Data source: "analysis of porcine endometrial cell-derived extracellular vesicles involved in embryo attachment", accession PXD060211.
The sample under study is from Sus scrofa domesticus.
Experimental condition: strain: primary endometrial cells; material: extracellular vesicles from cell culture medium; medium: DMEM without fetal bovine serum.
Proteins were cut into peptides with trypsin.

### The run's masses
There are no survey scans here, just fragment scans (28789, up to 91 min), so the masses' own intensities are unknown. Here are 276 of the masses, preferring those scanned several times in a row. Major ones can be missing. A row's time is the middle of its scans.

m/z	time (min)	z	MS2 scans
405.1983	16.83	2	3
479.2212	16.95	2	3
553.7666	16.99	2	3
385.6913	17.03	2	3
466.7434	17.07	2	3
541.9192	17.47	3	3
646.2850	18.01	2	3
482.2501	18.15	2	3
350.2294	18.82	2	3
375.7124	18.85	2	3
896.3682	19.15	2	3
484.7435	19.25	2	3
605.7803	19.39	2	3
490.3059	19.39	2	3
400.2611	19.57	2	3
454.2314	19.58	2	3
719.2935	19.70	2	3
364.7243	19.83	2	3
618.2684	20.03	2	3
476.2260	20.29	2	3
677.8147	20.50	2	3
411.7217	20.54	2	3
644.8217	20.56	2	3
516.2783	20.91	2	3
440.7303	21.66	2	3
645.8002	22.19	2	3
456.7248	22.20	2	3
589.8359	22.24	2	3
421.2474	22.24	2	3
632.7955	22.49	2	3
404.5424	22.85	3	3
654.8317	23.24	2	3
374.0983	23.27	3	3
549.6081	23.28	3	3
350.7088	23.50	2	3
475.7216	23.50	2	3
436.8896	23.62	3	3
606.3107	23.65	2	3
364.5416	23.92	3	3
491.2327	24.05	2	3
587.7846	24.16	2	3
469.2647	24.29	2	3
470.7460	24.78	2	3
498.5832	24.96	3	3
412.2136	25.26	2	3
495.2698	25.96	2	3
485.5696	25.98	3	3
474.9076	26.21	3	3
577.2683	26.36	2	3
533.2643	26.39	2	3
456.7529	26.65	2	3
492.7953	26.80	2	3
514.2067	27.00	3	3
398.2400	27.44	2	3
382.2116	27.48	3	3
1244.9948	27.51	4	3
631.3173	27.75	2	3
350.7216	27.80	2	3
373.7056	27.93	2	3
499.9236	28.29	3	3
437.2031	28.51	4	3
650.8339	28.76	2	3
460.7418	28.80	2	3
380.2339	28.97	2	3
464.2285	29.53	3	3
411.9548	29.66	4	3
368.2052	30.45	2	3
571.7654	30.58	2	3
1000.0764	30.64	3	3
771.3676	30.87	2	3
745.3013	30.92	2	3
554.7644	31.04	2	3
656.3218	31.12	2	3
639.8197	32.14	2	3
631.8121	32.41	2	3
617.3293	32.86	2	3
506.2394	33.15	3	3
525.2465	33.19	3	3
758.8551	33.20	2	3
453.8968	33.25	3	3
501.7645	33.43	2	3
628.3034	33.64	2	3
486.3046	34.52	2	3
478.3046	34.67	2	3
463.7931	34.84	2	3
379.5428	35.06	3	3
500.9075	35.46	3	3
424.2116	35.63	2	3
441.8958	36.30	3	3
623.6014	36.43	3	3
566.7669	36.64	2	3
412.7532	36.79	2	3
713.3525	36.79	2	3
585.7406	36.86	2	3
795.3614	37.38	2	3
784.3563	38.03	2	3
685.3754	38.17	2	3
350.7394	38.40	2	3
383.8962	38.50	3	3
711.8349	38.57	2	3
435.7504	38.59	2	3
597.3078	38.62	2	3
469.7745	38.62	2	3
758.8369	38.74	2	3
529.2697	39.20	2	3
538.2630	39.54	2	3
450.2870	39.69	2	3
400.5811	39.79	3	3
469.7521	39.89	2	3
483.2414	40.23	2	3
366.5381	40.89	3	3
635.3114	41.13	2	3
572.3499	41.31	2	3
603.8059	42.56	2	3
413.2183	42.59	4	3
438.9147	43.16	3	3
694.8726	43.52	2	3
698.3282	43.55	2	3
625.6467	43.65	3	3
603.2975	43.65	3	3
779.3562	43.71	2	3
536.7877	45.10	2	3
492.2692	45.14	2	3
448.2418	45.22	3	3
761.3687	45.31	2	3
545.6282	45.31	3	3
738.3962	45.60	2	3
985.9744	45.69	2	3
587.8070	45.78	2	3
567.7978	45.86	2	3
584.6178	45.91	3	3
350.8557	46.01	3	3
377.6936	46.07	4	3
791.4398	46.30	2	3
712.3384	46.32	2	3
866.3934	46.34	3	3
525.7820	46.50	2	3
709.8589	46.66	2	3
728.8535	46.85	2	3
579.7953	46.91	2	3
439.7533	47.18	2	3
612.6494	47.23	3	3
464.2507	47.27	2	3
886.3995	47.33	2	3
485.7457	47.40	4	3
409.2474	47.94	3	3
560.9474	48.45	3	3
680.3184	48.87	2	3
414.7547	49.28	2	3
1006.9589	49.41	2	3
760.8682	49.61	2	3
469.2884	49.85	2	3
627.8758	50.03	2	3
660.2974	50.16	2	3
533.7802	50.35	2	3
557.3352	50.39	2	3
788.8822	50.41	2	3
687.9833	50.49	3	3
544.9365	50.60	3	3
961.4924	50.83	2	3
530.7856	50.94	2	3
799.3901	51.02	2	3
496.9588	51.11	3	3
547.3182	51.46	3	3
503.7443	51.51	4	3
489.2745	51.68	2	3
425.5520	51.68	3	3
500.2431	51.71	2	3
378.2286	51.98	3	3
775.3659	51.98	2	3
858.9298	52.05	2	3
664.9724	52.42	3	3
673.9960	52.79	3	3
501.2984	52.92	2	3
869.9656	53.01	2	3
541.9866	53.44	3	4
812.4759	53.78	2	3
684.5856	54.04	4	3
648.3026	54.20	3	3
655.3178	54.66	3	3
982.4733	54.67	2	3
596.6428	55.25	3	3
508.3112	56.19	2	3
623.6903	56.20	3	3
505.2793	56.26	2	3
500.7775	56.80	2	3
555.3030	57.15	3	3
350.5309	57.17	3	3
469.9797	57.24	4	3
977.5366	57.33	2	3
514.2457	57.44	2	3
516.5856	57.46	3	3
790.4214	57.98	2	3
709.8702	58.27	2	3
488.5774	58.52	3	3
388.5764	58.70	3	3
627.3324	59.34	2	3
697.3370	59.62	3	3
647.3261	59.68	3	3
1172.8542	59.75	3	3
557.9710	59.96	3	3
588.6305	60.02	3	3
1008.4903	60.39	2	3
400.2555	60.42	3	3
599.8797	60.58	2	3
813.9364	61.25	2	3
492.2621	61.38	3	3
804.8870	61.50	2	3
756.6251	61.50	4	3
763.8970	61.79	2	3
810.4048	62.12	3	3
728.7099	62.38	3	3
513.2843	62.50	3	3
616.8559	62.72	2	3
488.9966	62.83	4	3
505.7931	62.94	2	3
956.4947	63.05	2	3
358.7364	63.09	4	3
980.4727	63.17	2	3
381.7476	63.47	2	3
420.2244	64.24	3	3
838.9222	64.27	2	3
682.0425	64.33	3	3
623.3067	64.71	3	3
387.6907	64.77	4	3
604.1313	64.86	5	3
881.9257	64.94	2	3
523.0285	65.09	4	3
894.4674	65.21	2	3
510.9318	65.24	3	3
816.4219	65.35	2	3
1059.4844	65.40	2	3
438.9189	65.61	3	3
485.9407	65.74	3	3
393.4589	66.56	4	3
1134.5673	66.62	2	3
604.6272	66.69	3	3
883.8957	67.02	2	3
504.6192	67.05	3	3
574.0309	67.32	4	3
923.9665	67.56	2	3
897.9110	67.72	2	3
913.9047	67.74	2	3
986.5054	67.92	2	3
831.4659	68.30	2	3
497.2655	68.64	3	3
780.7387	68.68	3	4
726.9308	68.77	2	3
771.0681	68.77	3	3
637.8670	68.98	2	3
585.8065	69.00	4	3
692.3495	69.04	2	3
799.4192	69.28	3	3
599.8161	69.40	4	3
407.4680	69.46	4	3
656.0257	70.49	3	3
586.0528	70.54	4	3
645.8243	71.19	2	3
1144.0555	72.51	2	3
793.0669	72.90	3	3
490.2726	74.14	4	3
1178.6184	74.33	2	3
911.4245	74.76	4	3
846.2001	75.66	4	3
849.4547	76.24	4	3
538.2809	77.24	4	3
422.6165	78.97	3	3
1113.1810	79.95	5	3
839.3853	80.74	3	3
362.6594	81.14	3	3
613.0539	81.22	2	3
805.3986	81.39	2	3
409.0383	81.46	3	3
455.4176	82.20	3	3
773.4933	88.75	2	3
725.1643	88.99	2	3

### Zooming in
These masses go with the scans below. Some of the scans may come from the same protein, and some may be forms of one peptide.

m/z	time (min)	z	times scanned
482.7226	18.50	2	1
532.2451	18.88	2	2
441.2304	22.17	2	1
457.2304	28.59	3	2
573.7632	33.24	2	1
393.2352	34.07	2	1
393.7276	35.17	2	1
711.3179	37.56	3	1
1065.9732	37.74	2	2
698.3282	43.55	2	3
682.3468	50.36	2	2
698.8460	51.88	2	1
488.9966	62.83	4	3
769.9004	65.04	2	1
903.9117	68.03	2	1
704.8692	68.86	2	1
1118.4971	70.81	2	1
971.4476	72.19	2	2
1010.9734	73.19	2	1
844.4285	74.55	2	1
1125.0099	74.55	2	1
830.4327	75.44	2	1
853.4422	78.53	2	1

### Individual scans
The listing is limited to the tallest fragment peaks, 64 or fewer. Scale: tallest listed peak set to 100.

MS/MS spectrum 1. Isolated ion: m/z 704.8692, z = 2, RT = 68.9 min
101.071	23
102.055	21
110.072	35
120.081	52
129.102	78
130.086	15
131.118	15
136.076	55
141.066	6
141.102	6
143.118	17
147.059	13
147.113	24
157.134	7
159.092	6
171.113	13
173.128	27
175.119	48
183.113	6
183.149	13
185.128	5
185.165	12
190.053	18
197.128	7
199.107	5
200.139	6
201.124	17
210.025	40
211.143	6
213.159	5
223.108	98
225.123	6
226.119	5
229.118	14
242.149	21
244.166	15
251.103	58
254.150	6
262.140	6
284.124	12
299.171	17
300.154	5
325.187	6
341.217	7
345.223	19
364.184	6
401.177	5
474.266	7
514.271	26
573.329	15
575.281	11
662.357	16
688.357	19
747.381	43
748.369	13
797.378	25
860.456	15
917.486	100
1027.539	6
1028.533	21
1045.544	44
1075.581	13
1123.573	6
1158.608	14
Putative peptide: SYLQGLC[+71.0371]VEGLR - fairly confident
Protein: a variant or close relative of MHC class I antigen (SLA-2, A1YH82)
Assigned peaks: 175.119 [y1], 345.223 [y3], 474.266 [y4], 573.329 [y5], 747.381 [y6], 860.456 [y7], 917.486 [y8], 1045.544 [y9], 251.103 [b2], 364.184 [b3], 662.357 [b6], 1027.539 [y9-18], 514.271 [y9-18^2], 223.108 [a2], 143.118 [internal-GL-28], 171.113 [internal-GL], 201.124 [internal-VE-28], 229.118 [internal-VE], 242.149 [internal-LQ], 299.171 [internal-LQG], 300.154 [internal-EGL], 101.071 [Q immonium], 102.055 [E immonium], 136.076 [Y immonium]

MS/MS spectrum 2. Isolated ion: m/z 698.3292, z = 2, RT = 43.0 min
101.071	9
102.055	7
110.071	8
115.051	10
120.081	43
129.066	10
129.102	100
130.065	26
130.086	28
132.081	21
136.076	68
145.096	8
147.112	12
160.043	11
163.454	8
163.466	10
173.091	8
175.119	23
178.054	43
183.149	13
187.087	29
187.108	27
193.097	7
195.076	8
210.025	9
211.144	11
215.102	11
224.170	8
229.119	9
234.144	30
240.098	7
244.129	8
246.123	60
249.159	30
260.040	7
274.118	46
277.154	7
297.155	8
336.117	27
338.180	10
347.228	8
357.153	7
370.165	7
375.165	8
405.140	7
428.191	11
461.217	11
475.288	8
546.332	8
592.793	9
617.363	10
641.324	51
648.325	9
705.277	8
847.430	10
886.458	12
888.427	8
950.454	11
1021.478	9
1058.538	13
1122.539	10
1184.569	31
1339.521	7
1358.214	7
Putative peptide: SWTAADM(ox)AAQISK - fairly confident
Protein: a variant or close relative of MHC class I antigen (SLA-2, A1YH82)
Assigned peaks: 147.112 [y1], 234.144 [y2], 347.228 [y3], 475.288 [y4], 546.332 [y5], 617.363 [y6], 950.454 [y9], 1021.478 [y10], 1122.539 [y11], 274.118 [b2], 375.165 [b3], 129.102 [y1-18], 130.086 [y1-17], 886.458 [y9-64], 1058.538 [y11-64], 357.153 [b3-18], 428.191 [b4-18], 246.123 [a2], 244.129 [internal-TAA], 405.140 [internal-AADM(ox)], 101.071 [Q immonium]

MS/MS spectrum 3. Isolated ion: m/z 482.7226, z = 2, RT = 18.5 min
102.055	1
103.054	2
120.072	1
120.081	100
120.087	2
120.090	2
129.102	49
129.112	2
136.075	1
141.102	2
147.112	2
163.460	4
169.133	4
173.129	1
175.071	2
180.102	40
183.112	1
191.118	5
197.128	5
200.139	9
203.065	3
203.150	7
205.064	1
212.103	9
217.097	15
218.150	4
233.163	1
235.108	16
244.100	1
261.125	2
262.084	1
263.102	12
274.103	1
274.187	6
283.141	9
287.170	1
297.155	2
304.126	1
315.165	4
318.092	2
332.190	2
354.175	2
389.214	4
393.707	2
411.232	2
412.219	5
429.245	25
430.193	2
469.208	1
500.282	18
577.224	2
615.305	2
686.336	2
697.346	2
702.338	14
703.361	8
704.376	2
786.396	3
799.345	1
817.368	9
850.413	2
Putative peptide: FDSDAPNAK - confident
Protein: a variant or close relative of MHC class I antigen (SLA-2, A1YH82)
Assigned peaks: 147.112 [y1], 218.150 [y2], 332.190 [y3], 429.245 [y4], 500.282 [y5], 615.305 [y6], 702.338 [y7], 817.368 [y8], 263.102 [b2], 129.102 [y1-18], 200.139 [y2-18], 315.165 [y3-17], 411.232 [y4-18], 412.219 [y4-17], 235.108 [a2], 175.071 [internal-DS-28], 203.065 [internal-DS], 212.103 [internal-PN], 274.103 [internal-SDA], 283.141 [internal-APN], 318.092 [internal-DSD], 354.175 [internal-APNA], 120.081 [F immonium]

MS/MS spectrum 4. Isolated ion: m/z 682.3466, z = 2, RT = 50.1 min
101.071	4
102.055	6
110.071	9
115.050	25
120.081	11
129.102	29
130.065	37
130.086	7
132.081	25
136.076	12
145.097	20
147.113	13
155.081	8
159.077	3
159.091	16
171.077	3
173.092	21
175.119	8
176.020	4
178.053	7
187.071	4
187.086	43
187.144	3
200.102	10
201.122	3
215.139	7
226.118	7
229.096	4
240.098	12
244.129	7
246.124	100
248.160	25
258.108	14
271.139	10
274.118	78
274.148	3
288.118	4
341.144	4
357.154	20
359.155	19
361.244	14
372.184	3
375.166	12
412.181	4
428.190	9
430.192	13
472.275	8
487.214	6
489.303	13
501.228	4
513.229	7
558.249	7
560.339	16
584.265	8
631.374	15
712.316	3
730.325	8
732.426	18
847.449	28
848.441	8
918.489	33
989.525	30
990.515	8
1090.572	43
Putative peptide: SWTAADTAAQITK - confident
Protein: MHC class I antigen (SLA-2, A1YH82)
Assigned peaks: 147.113 [y1], 248.160 [y2], 361.244 [y3], 489.303 [y4], 560.339 [y5], 631.374 [y6], 732.426 [y7], 847.449 [y8], 918.489 [y9], 989.525 [y10], 1090.572 [y11], 274.118 [b2], 375.166 [b3], 129.102 [y1-18], 130.086 [y1-17], 472.275 [y4-17], 357.154 [b3-18], 428.190 [b4-18], 246.124 [a2], 145.097 [internal-TA-28], 155.081 [internal-TA-18], 159.077 [internal-AD-28], 173.092 [internal-TA], 187.071 [internal-AD], 187.144 [internal-IT-28], 200.102 [internal-AQ], 215.139 [internal-IT], 226.118 [internal-TAA-18], 244.129 [internal-TAA], 258.108 [internal-AAD], 271.139 [internal-AAQ], 288.118 [internal-ADT], 359.155 [internal-TAAD], 372.184 [internal-TAAQ], 101.071 [Q immonium], 159.091 [W immonium]

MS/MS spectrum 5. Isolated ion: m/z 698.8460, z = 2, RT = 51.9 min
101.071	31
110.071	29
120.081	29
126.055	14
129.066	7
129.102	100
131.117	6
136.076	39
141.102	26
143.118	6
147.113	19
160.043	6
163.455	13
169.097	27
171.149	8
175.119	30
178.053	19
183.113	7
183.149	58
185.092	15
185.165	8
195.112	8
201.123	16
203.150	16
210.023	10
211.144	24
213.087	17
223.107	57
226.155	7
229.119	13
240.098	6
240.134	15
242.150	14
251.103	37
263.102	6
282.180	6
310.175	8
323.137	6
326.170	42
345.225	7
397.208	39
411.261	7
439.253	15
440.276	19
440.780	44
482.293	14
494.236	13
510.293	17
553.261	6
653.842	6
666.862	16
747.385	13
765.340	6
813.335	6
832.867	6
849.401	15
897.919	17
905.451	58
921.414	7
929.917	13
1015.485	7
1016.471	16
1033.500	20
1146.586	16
Putative peptide: SYLQGTC[+71.0371]VEGLR - fairly confident
Protein: MHC class I antigen (SLA-2, A1YH82)
Assigned peaks: 175.119 [y1], 345.225 [y3], 747.385 [y6], 905.451 [y8], 1033.500 [y9], 1146.586 [y10], 251.103 [b2], 223.107 [a2], 101.071 [Q immonium], 136.076 [Y immonium]

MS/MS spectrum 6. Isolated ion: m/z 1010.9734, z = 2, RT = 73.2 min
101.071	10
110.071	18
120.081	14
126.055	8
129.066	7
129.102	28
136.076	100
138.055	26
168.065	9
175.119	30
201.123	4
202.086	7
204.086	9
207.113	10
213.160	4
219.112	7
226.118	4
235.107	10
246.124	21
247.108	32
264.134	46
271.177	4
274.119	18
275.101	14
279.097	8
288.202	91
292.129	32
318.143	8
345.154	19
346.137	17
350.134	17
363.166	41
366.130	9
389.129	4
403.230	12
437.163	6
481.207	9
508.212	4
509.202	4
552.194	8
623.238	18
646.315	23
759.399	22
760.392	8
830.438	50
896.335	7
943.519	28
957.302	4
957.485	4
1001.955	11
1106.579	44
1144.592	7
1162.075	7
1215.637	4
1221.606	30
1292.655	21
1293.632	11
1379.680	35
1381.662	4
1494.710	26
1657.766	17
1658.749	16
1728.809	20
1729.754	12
Putative peptide: QYAYDSADYIALNEDLR isolated at M+1 - confident
Protein: a variant or close relative of MHC class I antigen (SLA-2, A1YH82)
Assigned peaks: 175.119 [y1], 288.202 [y2], 403.230 [y3], 646.315 [y5], 759.399 [y6], 830.438 [y7], 943.519 [y8], 1106.579 [y9], 1221.606 [y10], 1292.655 [y11], 1379.680 [y12], 1494.710 [y13], 1657.766 [y14], 1728.809 [y15], 292.129 [b2], 363.166 [b3], 271.177 [y2-17], 274.119 [b2-18], 275.101 [b2-17], 345.154 [b3-18], 346.137 [b3-17], 509.202 [b4-17], 623.238 [b5-18], 896.335 [b8-18], 101.071 [a1], 264.134 [a2], 1001.955 [p-17^2], 207.113 [internal-YA-28], 235.107 [internal-YA], 279.097 [internal-YD], 350.134 [internal-AYD], 366.130 [internal-YDS], 389.129 [internal-DSAD], 437.163 [internal-AYDS], 136.076 [Y immonium]

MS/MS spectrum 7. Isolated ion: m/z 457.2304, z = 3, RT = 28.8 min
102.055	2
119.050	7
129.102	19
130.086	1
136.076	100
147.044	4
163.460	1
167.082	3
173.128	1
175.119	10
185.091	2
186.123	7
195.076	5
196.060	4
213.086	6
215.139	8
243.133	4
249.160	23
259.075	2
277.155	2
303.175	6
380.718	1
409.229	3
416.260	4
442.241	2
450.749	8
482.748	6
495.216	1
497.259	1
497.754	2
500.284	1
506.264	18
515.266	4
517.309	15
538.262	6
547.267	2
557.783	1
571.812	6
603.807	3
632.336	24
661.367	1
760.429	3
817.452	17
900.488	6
Putative peptide: YLEM(ox)GKDTLQR - confident
Protein: MHC class I antigen (SLA-2, A1YH82)
Assigned peaks: 175.119 [y1], 303.175 [y2], 416.260 [y3], 517.309 [y4], 632.336 [y5], 760.429 [y6], 380.718 [y6^2], 817.452 [y7], 409.229 [y7^2], 482.748 [y8^2], 547.267 [y9^2], 603.807 [y10^2], 277.155 [b2], 500.284 [y4-17], 900.488 [y8-64], 450.749 [y8-64^2], 515.266 [y9-64^2], 538.262 [y9-18^2], 571.812 [y10-64^2], 249.160 [a2], 186.123 [internal-GK], 215.139 [internal-TL], 243.133 [internal-LE], 102.055 [E immonium], 136.076 [Y immonium]

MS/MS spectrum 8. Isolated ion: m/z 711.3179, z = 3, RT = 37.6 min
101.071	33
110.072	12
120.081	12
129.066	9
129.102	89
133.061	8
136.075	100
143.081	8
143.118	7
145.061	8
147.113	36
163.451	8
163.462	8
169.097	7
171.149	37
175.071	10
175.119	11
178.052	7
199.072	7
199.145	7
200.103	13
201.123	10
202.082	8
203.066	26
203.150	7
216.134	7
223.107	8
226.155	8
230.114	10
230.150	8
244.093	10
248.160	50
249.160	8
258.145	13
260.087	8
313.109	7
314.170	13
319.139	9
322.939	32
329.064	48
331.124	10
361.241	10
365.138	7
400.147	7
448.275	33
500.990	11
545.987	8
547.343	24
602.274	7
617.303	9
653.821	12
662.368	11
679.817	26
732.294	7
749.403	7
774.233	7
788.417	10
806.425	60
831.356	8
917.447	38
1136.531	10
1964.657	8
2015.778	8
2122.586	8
Putative peptide: GGSYTQAAGSDSDQGSDVSLTK isolated at M+1 - leaning / GGSYTQ(deam)AAGSDSDQGSDVSLTK - doubtful
Protein: a variant or close relative of MHC class I antigen (SLA-2, A1YH82)
Assigned peaks, taking the likeliest candidate: 147.113 [y1], 248.160 [y2], 361.241 [y3], 448.275 [y4], 547.343 [y5], 662.368 [y6], 749.403 [y7], 806.425 [y8], 1136.531 [y11], 202.082 [b3], 129.102 [y1-18], 230.150 [y2-18], 788.417 [y8-18], 917.447 [y9-17], 200.103 [internal-AAG], 260.087 [internal-GSD], 331.124 [internal-SDQ], 101.071 [Q immonium], 136.075 [Y immonium]

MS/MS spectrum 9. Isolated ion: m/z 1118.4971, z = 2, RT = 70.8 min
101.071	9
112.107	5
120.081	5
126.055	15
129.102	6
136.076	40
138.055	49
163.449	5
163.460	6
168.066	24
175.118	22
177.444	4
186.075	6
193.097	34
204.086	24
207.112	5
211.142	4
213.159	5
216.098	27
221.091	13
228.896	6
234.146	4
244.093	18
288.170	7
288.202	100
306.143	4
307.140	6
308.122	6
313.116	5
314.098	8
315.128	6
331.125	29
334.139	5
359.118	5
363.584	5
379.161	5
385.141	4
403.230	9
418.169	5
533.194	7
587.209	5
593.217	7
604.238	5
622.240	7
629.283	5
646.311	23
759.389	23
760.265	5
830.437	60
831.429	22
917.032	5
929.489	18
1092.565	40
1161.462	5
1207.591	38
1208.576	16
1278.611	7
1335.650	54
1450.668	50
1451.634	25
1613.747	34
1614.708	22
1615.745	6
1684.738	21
Putative peptide: GYSQDAYDGADYVALNEDLR isolated at M+1 - confident
Protein: MHC class I antigen (SLA-2, A1YH82)
Assigned peaks: 175.118 [y1], 288.202 [y2], 403.230 [y3], 646.311 [y5], 759.389 [y6], 830.437 [y7], 929.489 [y8], 1092.565 [y9], 1207.591 [y10], 1278.611 [y11], 1335.650 [y12], 1450.668 [y13], 1613.747 [y14], 221.091 [b2], 308.122 [b3], 622.240 [b6], 629.283 [y5-17], 418.169 [b4-18], 533.194 [b5-18], 604.238 [b6-18], 193.097 [a2], 216.098 [internal-SQ], 244.093 [internal-QD], 313.116 [internal-SQD-18], 315.128 [internal-QDA], 331.125 [internal-SQD], 359.118 [internal-NED], 379.161 [internal-YSQ], 101.071 [Q immonium], 136.076 [Y immonium]

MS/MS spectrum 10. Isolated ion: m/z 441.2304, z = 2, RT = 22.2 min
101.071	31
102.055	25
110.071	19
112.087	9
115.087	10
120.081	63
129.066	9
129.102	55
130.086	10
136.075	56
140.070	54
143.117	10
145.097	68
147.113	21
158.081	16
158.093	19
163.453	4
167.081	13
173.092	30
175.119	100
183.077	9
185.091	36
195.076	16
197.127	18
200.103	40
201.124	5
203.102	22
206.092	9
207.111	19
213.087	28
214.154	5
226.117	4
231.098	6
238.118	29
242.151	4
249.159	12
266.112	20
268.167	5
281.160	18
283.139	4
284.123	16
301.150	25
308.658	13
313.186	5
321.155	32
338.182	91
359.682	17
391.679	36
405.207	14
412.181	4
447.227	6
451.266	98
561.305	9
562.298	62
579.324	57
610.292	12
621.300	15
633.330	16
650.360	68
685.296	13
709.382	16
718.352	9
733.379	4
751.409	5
Putative peptide: ETAQIYR isolated at M+1 - confident
Protein: MHC class I antigen (SLA-2, A1YH82)
Assigned peaks: 175.119 [y1], 338.182 [y2], 451.266 [y3], 579.324 [y4], 650.360 [y5], 751.409 [y6], 231.098 [b2], 158.093 [y1-17], 321.155 [y2-17], 562.298 [y4-17], 633.330 [y5-17], 213.087 [b2-18], 284.123 [b3-18], 412.181 [b4-18], 102.055 [a1], 203.102 [a2], 145.097 [internal-TA-28], 173.092 [internal-TA], 200.103 [internal-AQ], 214.154 [internal-QI-28], 242.151 [internal-QI], 283.139 [internal-TAQ-18], 301.150 [internal-TAQ], 313.186 [internal-AQI], 101.071 [Q immonium], 112.087 [R-17 immonium], 136.075 [Y immonium]

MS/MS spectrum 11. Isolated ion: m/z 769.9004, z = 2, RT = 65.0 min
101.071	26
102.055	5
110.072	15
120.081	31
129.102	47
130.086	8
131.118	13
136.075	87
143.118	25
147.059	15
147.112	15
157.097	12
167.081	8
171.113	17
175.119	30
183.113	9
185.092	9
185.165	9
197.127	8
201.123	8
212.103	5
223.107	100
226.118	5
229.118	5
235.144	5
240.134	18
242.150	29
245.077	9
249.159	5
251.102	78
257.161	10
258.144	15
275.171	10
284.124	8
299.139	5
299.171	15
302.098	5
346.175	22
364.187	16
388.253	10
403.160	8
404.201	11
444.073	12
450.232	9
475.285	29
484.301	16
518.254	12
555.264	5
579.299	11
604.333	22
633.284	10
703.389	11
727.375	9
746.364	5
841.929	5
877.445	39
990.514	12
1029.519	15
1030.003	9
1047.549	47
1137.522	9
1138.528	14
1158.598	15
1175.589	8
Putative peptide: SYLQGLC[+71.0371]VESLQK - fairly confident
Protein: a variant or close relative of MHC class I antigen (SLA-2, A1YH82)
Assigned peaks: 147.112 [y1], 275.171 [y2], 388.253 [y3], 475.285 [y4], 604.333 [y5], 703.389 [y6], 877.445 [y7], 990.514 [y8], 1047.549 [y9], 1175.589 [y10], 251.102 [b2], 364.187 [b3], 129.102 [y1-18], 130.086 [y1-17], 257.161 [y2-18], 258.144 [y2-17], 1158.598 [y10-17], 579.299 [y10-18^2], 346.175 [b3-18], 223.107 [a2], 143.118 [internal-GL-28], 171.113 [internal-GL], 183.113 [internal-SL-18], 201.123 [internal-SL], 229.118 [internal-VE], 242.150 [internal-LQ], 299.171 [internal-LQG], 403.160 [internal-C[+71.0371]VE], 101.071 [Q immonium], 102.055 [E immonium], 136.075 [Y immonium]

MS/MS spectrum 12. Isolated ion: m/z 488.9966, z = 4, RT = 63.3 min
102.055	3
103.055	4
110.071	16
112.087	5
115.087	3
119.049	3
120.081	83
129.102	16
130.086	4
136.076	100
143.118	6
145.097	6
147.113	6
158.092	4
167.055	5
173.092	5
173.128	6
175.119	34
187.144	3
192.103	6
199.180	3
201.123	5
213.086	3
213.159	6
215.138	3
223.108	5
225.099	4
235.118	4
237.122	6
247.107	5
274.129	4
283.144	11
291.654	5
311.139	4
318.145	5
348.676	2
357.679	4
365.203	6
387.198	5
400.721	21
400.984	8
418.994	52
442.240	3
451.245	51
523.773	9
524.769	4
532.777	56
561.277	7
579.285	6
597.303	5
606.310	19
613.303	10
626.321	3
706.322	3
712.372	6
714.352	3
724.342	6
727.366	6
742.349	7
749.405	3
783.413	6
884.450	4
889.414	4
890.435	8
Putative peptide: GPHSLSYFYTAVSRPDR - confident
Protein: a variant or close relative of MHC class I antigen (SLA-2, A1YH82)
Assigned peaks: 175.119 [y1], 387.198 [y3], 365.203 [y6^2], 400.721 [y7^2], 451.245 [y8^2], 532.777 [y9^2], 606.310 [y10^2], 579.285 [b6], 742.349 [b7], 889.414 [b8], 158.092 [y1-17], 613.303 [y5-17], 712.372 [y6-17], 783.413 [y7-17], 884.450 [y8-17], 442.240 [y8-18^2], 523.773 [y9-18^2], 597.303 [y10-18^2], 274.129 [b3-18], 561.277 [b6-18], 724.342 [b7-18], 714.352 [a7], 145.097 [internal-TA-28], 173.092 [internal-TA], 173.128 [internal-SL-28], 201.123 [internal-SL], 213.086 [internal-PD], 225.099 [internal-HS], 235.118 [internal-PH], 283.144 [internal-YF-28], 311.139 [internal-YF], 110.071 [H immonium], 112.087 [R-17 immonium], 120.081 [F immonium], 136.076 [Y immonium]

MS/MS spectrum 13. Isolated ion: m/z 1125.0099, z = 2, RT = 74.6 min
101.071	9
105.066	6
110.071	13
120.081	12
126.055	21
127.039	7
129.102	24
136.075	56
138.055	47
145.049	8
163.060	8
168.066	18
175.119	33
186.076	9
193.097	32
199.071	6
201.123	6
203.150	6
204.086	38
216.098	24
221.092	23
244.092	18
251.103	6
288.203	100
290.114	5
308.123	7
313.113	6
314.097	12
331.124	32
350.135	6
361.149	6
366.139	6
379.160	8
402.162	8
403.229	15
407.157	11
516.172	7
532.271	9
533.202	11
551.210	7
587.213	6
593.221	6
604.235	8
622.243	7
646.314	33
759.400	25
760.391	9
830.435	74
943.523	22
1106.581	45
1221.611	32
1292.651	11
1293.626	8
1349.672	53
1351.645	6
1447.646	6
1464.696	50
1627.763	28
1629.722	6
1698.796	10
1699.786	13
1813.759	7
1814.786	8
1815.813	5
Putative peptide: GYSQDAYDGADYIALNEDLR - tentative / GYSQDAYDGADYLALNEDLR - tentative
Protein: a variant or close relative of MHC class I antigen (SLA-2, A1YH82)
Assigned peaks, taking the likeliest candidate: 175.119 [y1], 288.203 [y2], 403.229 [y3], 532.271 [y4], 646.314 [y5], 759.400 [y6], 830.435 [y7], 943.523 [y8], 1106.581 [y9], 1221.611 [y10], 1292.651 [y11], 1349.672 [y12], 1464.696 [y13], 1627.763 [y14], 1698.796 [y15], 221.092 [b2], 308.123 [b3], 551.210 [b5], 622.243 [b6], 290.114 [b3-18], 533.202 [b5-18], 604.235 [b6-18], 193.097 [a2], 216.098 [internal-SQ], 244.092 [internal-QD], 251.103 [internal-YS], 313.113 [internal-SQD-18], 331.124 [internal-SQD], 350.135 [internal-DAY], 361.149 [internal-YSQ-18], 379.160 [internal-YSQ], 402.162 [internal-SQDA], 407.157 [internal-AYDG], 101.071 [Q immonium], 136.075 [Y immonium], 1699.786 [y15 iso1]

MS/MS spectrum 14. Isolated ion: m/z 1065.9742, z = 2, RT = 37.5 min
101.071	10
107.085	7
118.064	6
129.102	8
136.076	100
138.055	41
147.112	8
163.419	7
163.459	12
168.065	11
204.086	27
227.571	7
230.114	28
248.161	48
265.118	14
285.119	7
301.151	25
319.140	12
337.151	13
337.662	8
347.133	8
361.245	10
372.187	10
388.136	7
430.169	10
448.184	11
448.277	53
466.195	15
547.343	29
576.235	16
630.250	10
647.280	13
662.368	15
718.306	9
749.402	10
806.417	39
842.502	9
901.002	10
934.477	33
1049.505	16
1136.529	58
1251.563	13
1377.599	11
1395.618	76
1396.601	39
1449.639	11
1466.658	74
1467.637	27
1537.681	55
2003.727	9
Putative peptide: GGSYTQAAGSDSDQGSDVSLTK - confident
Protein: a variant or close relative of MHC class I antigen (SLA-2, A1YH82)
Assigned peaks: 147.112 [y1], 248.161 [y2], 361.245 [y3], 448.277 [y4], 547.343 [y5], 662.368 [y6], 749.402 [y7], 806.417 [y8], 934.477 [y9], 1049.505 [y10], 1136.529 [y11], 1251.563 [y12], 1395.618 [y14], 1466.658 [y15], 1537.681 [y16], 466.195 [b5], 129.102 [y1-18], 1377.599 [y14-18], 1449.639 [y15-17], 347.133 [b4-18], 448.184 [b5-18], 576.235 [b6-18], 647.280 [b7-18], 718.306 [b8-18], 230.114 [internal-TQ], 265.118 [internal-YT], 301.151 [internal-TQA], 372.187 [internal-TQAA], 101.071 [Q immonium], 136.076 [Y immonium]

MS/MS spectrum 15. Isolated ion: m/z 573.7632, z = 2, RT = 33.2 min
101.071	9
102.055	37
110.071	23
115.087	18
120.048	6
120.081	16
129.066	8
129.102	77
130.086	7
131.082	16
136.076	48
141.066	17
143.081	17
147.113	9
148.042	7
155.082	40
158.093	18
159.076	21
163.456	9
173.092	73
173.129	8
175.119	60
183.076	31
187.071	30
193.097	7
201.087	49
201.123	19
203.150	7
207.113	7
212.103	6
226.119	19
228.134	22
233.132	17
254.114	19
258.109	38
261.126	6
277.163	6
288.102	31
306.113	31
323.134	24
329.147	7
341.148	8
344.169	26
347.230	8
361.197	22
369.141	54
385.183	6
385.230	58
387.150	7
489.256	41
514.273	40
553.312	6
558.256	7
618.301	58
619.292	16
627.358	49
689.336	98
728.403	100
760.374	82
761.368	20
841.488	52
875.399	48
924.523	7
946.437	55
Putative peptide: EAADAAEQWR - confident
Protein: MHC class I antigen (SLA-2, A1YH82)
Assigned peaks: 175.119 [y1], 361.197 [y2], 489.256 [y3], 618.301 [y4], 689.336 [y5], 760.374 [y6], 875.399 [y7], 946.437 [y8], 201.087 [b2], 387.150 [b4], 158.093 [y1-17], 344.169 [y2-17], 183.076 [b2-18], 254.114 [b3-18], 369.141 [b4-18], 102.055 [a1], 173.092 [a2], 115.087 [internal-AA-28], 143.081 [internal-AA], 159.076 [internal-AD-28], 187.071 [internal-AD], 258.109 [internal-EQ], 329.147 [internal-AEQ], 101.071 [Q immonium]

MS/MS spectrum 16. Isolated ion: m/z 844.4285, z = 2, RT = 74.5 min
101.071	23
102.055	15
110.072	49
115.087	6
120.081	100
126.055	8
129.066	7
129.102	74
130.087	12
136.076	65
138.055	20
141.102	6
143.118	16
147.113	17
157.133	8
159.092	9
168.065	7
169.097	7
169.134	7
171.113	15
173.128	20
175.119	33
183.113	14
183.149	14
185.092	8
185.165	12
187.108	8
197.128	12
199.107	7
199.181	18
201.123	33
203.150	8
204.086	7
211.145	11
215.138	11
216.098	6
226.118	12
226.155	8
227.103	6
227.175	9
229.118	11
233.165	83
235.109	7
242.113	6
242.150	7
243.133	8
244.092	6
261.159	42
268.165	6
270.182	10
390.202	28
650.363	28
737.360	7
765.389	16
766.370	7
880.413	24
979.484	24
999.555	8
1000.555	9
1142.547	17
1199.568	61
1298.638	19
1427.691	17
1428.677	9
Putative peptide: FIEVGYVDDTQFVR - fairly confident
Protein: a variant or close relative of MHC class I antigen (SLA-2, A1YH82)
Assigned peaks: 175.119 [y1], 650.363 [y5], 765.389 [y6], 880.413 [y7], 979.484 [y8], 1142.547 [y9], 1199.568 [y10], 1298.638 [y11], 1427.691 [y12], 261.159 [b2], 390.202 [b3], 233.165 [a2], 201.123 [internal-EV-28], 215.138 [internal-IE-28], 229.118 [internal-EV], 243.133 [internal-IE], 101.071 [Q immonium], 102.055 [E immonium], 120.081 [F immonium], 136.076 [Y immonium]

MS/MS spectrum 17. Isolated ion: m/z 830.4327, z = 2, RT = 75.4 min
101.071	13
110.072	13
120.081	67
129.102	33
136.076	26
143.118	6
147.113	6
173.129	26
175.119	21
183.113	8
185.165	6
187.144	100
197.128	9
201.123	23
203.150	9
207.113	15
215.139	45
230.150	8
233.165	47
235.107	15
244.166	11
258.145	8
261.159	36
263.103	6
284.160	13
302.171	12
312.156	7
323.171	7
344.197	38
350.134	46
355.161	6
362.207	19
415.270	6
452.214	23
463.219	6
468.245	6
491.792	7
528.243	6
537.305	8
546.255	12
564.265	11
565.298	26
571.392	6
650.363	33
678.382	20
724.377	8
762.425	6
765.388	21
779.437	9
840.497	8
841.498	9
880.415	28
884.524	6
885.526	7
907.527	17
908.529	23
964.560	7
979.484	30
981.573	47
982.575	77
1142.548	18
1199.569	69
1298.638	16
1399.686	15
Putative peptide: FLTVGYVDDTQFVR - leaning / FITVGYVDDTQFVR - doubtful
Protein: MHC class I antigen (SLA-2, A1YH82)
Assigned peaks, taking the likeliest candidate: 175.119 [y1], 650.363 [y5], 765.388 [y6], 880.415 [y7], 979.484 [y8], 1142.548 [y9], 1199.569 [y10], 1298.638 [y11], 1399.686 [y12], 261.159 [b2], 362.207 [b3], 344.197 [b3-18], 762.425 [b7-18], 233.165 [a2], 258.145 [internal-TVG], 101.071 [Q immonium], 120.081 [F immonium], 136.076 [Y immonium]

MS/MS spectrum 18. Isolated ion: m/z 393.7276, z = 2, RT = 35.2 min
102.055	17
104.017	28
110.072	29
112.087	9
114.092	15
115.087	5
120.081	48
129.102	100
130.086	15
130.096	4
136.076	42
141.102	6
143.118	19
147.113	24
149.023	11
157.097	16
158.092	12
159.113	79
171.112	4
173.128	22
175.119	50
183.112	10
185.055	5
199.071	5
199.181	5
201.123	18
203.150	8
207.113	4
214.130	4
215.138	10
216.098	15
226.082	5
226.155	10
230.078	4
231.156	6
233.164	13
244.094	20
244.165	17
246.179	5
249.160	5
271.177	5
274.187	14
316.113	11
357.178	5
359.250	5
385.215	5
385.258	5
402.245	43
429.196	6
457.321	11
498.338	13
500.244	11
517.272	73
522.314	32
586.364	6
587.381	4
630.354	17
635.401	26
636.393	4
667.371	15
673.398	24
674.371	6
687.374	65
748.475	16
Putative peptide: VGLN(deam)NLR - fairly confident
Protein: MHC class I antigen (SLA-2, A1YH82)
Assigned peaks: 175.119 [y1], 402.245 [y3], 517.272 [y4], 630.354 [y5], 687.374 [y6], 157.097 [b2], 158.092 [y1-17], 271.177 [y2-17], 500.244 [y4-17], 129.102 [a2], 112.087 [R-17 immonium]

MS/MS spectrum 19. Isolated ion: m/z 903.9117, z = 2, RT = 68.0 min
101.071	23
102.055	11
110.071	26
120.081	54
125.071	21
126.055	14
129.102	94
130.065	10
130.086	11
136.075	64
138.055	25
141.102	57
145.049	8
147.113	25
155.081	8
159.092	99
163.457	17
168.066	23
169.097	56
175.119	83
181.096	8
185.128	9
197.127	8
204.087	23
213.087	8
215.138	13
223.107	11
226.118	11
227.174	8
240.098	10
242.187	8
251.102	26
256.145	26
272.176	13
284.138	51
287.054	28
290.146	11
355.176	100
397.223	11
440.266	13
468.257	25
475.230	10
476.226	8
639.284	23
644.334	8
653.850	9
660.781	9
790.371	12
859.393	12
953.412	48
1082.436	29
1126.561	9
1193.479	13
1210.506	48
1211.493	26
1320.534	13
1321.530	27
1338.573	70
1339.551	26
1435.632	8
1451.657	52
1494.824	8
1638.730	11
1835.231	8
Putative peptide: APWIEQEGQEYWDR - leaning / APWIQQEGQEYWDR isolated at M+1 - doubtful
Protein: a variant or close relative of MHC class I antigen (SLA-2, A1YH82), if the peptide is right
Assigned peaks, taking the likeliest candidate: 175.119 [y1], 290.146 [y2], 476.226 [y3], 639.284 [y4], 953.412 [y7], 1082.436 [y8], 1210.506 [y9], 1339.551 [y10], 1638.730 [y12], 169.097 [b2], 355.176 [b3], 468.257 [b4], 1193.479 [y9-17], 1321.530 [y10-18], 1435.632 [y11-17], 859.393 [y13-18^2], 141.102 [a2], 440.266 [a4], 256.145 [internal-PW-28], 284.138 [internal-PW], 397.223 [internal-PWI], 101.071 [Q immonium], 102.055 [E immonium], 136.075 [Y immonium], 159.092 [W immonium]

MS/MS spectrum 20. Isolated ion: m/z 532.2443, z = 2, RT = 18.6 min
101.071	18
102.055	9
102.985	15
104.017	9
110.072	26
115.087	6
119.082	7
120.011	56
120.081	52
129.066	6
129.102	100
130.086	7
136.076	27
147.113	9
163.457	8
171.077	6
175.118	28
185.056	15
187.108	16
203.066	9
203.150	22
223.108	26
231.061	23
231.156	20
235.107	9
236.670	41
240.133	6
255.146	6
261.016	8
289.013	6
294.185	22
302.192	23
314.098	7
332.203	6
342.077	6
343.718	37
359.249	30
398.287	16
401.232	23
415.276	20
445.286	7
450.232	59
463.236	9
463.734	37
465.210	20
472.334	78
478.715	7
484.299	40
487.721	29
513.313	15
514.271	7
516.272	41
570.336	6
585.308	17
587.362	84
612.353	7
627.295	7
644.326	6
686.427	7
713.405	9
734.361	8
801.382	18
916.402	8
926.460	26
Putative peptide: FDSEAQNPR - fairly confident
Protein: a variant or close relative of MHC class I antigen (SLA-2, A1YH82)
Assigned peaks: 175.118 [y1], 514.271 [y4], 585.308 [y5], 801.382 [y7], 916.402 [y8], 255.146 [y2-17], 235.107 [a2], 101.071 [Q immonium], 102.055 [E immonium], 120.081 [F immonium]

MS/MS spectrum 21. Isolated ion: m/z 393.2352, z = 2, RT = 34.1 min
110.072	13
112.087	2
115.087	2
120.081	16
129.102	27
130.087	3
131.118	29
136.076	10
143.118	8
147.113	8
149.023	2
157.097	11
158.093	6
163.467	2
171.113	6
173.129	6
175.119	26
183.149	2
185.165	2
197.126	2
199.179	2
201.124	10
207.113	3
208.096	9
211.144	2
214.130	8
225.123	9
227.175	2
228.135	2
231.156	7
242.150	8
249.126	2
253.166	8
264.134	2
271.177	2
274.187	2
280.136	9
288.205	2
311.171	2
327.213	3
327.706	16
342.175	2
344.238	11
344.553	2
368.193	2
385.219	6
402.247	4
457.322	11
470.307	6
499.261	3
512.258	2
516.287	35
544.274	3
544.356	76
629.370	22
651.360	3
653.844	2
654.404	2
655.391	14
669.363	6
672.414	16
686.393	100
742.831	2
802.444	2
Relative to scan 18, the neutral mass is about 0.98 Da lighter. The peaks in common include scan 18's b2, y1 and y3. Shifted by that mass: that scan's y4 to 516.287, y5 to 629.370, y6 to 686.393.
Putative peptide: VGLNNLR - confident
Protein: MHC class I antigen (SLA-2, A1YH82)
Assigned peaks: 175.119 [y1], 288.205 [y2], 402.247 [y3], 516.287 [y4], 629.370 [y5], 686.393 [y6], 157.097 [b2], 158.093 [y1-17], 271.177 [y2-17], 385.219 [y3-17], 499.261 [y4-17], 669.363 [y6-17], 129.102 [a2], 342.175 [internal-LNN], 112.087 [R-17 immonium]

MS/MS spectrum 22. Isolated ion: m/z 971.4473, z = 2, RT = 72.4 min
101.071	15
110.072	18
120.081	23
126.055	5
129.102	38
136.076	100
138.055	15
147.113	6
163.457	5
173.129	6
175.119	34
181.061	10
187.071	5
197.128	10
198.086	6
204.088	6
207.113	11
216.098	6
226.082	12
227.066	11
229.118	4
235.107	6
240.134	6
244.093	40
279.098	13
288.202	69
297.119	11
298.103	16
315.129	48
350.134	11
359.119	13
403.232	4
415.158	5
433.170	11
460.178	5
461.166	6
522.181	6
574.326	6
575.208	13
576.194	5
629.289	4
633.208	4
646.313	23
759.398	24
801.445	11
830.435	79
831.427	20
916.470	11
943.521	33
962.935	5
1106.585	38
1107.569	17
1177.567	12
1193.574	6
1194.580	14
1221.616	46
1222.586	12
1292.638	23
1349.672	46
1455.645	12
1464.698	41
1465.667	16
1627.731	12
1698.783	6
Putative peptide: QDAYDGADYIALNEDLR - tentative / QDAYDGADYLALNEDLR - tentative
Protein: a variant or close relative of MHC class I antigen (SLA-2, A1YH82)
Assigned peaks, taking the likeliest candidate: 175.119 [y1], 288.202 [y2], 403.232 [y3], 646.313 [y5], 759.398 [y6], 830.435 [y7], 943.521 [y8], 1106.585 [y9], 1221.616 [y10], 1292.638 [y11], 1349.672 [y12], 1464.698 [y13], 1698.783 [y15], 244.093 [b2], 315.129 [b3], 629.289 [y5-17], 226.082 [b2-18], 227.066 [b2-17], 297.119 [b3-18], 298.103 [b3-17], 460.178 [b4-18], 461.166 [b4-17], 575.208 [b5-18], 576.194 [b5-17], 633.208 [b6-17], 101.071 [a1], 216.098 [a2], 962.935 [p-17^2], 187.071 [internal-DA], 207.113 [internal-AY-28], 229.118 [internal-DL], 235.107 [internal-AY], 279.098 [internal-YD], 350.134 [internal-DAY], 359.119 [internal-NED], 136.076 [Y immonium]

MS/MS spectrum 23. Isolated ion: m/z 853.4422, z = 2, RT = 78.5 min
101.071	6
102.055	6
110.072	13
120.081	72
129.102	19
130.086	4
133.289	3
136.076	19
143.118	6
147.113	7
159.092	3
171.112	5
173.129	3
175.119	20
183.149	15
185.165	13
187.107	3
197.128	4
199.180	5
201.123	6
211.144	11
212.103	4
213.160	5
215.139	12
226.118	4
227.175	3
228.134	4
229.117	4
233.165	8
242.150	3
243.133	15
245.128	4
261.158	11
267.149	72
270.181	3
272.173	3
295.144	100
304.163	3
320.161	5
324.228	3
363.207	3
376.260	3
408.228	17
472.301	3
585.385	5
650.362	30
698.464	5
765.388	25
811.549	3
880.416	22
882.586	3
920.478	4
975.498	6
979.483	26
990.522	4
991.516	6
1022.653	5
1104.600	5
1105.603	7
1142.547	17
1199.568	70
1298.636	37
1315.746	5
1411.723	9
Putative peptide: FFIVGYVDDTQFVR - fairly confident
Protein: a variant or close relative of MHC class I antigen (SLA-2, A1YH82)
Assigned peaks: 175.119 [y1], 650.362 [y5], 765.388 [y6], 880.416 [y7], 979.483 [y8], 1142.547 [y9], 1199.568 [y10], 1298.636 [y11], 1411.723 [y12], 295.144 [b2], 408.228 [b3], 267.149 [a2], 185.165 [internal-IV-28], 213.160 [internal-IV], 233.165 [internal-FI-28], 261.158 [internal-FI], 270.181 [internal-IVG], 320.161 [internal-VGY], 101.071 [Q immonium], 120.081 [F immonium], 136.076 [Y immonium]

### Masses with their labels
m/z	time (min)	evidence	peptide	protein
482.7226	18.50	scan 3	FDSDAPNAK	a variant or close relative of SLA-2
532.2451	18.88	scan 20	FDSEAQNPR	a variant or close relative of SLA-2
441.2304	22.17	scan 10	ETAQIYR isolated at M+1	SLA-2
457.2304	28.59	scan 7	YLEM(ox)GKDTLQR	SLA-2
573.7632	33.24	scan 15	EAADAAEQWR	SLA-2
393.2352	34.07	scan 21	VGLNNLR	SLA-2
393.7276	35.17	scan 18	VGLN(deam)NLR	SLA-2
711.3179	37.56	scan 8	GGSYTQAAGSDSDQGSDVSLTK isolated at M+1 (uncertain)	a variant or close relative of SLA-2
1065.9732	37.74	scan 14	GGSYTQAAGSDSDQGSDVSLTK	a variant or close relative of SLA-2
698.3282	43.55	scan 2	SWTAADM(ox)AAQISK	a variant or close relative of SLA-2
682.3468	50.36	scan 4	SWTAADTAAQITK	SLA-2
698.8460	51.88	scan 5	SYLQGTC[+71.0371]VEGLR	SLA-2
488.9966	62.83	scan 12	GPHSLSYFYTAVSRPDR	a variant or close relative of SLA-2
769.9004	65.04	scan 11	SYLQGLC[+71.0371]VESLQK	a variant or close relative of SLA-2
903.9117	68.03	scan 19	APWIEQEGQEYWDR (uncertain)	a variant or close relative of SLA-2, if the peptide is right
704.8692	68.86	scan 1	SYLQGLC[+71.0371]VEGLR	a variant or close relative of SLA-2
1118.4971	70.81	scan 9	GYSQDAYDGADYVALNEDLR isolated at M+1	SLA-2
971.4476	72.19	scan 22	QDAYDGADYIALNEDLR (I or L uncertain)	a variant or close relative of SLA-2
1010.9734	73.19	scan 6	QYAYDSADYIALNEDLR isolated at M+1	a variant or close relative of SLA-2
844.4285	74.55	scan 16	FIEVGYVDDTQFVR	a variant or close relative of SLA-2
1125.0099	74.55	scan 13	GYSQDAYDGADYIALNEDLR (I or L uncertain)	a variant or close relative of SLA-2
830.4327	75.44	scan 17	FLTVGYVDDTQFVR (I or L uncertain)	SLA-2
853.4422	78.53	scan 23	FFIVGYVDDTQFVR	a variant or close relative of SLA-2

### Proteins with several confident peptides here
- Scans 1, 2, 3, 4, 5, 6, 7, 8, 9, 10, 11, 12, 13, 14, 15, 16, 17, 18, 20, 21, 22 and 23: 20 peptides of MHC class I antigen (SLA-2, A1YH82) or of its close relatives. Scan 19 may belong here too.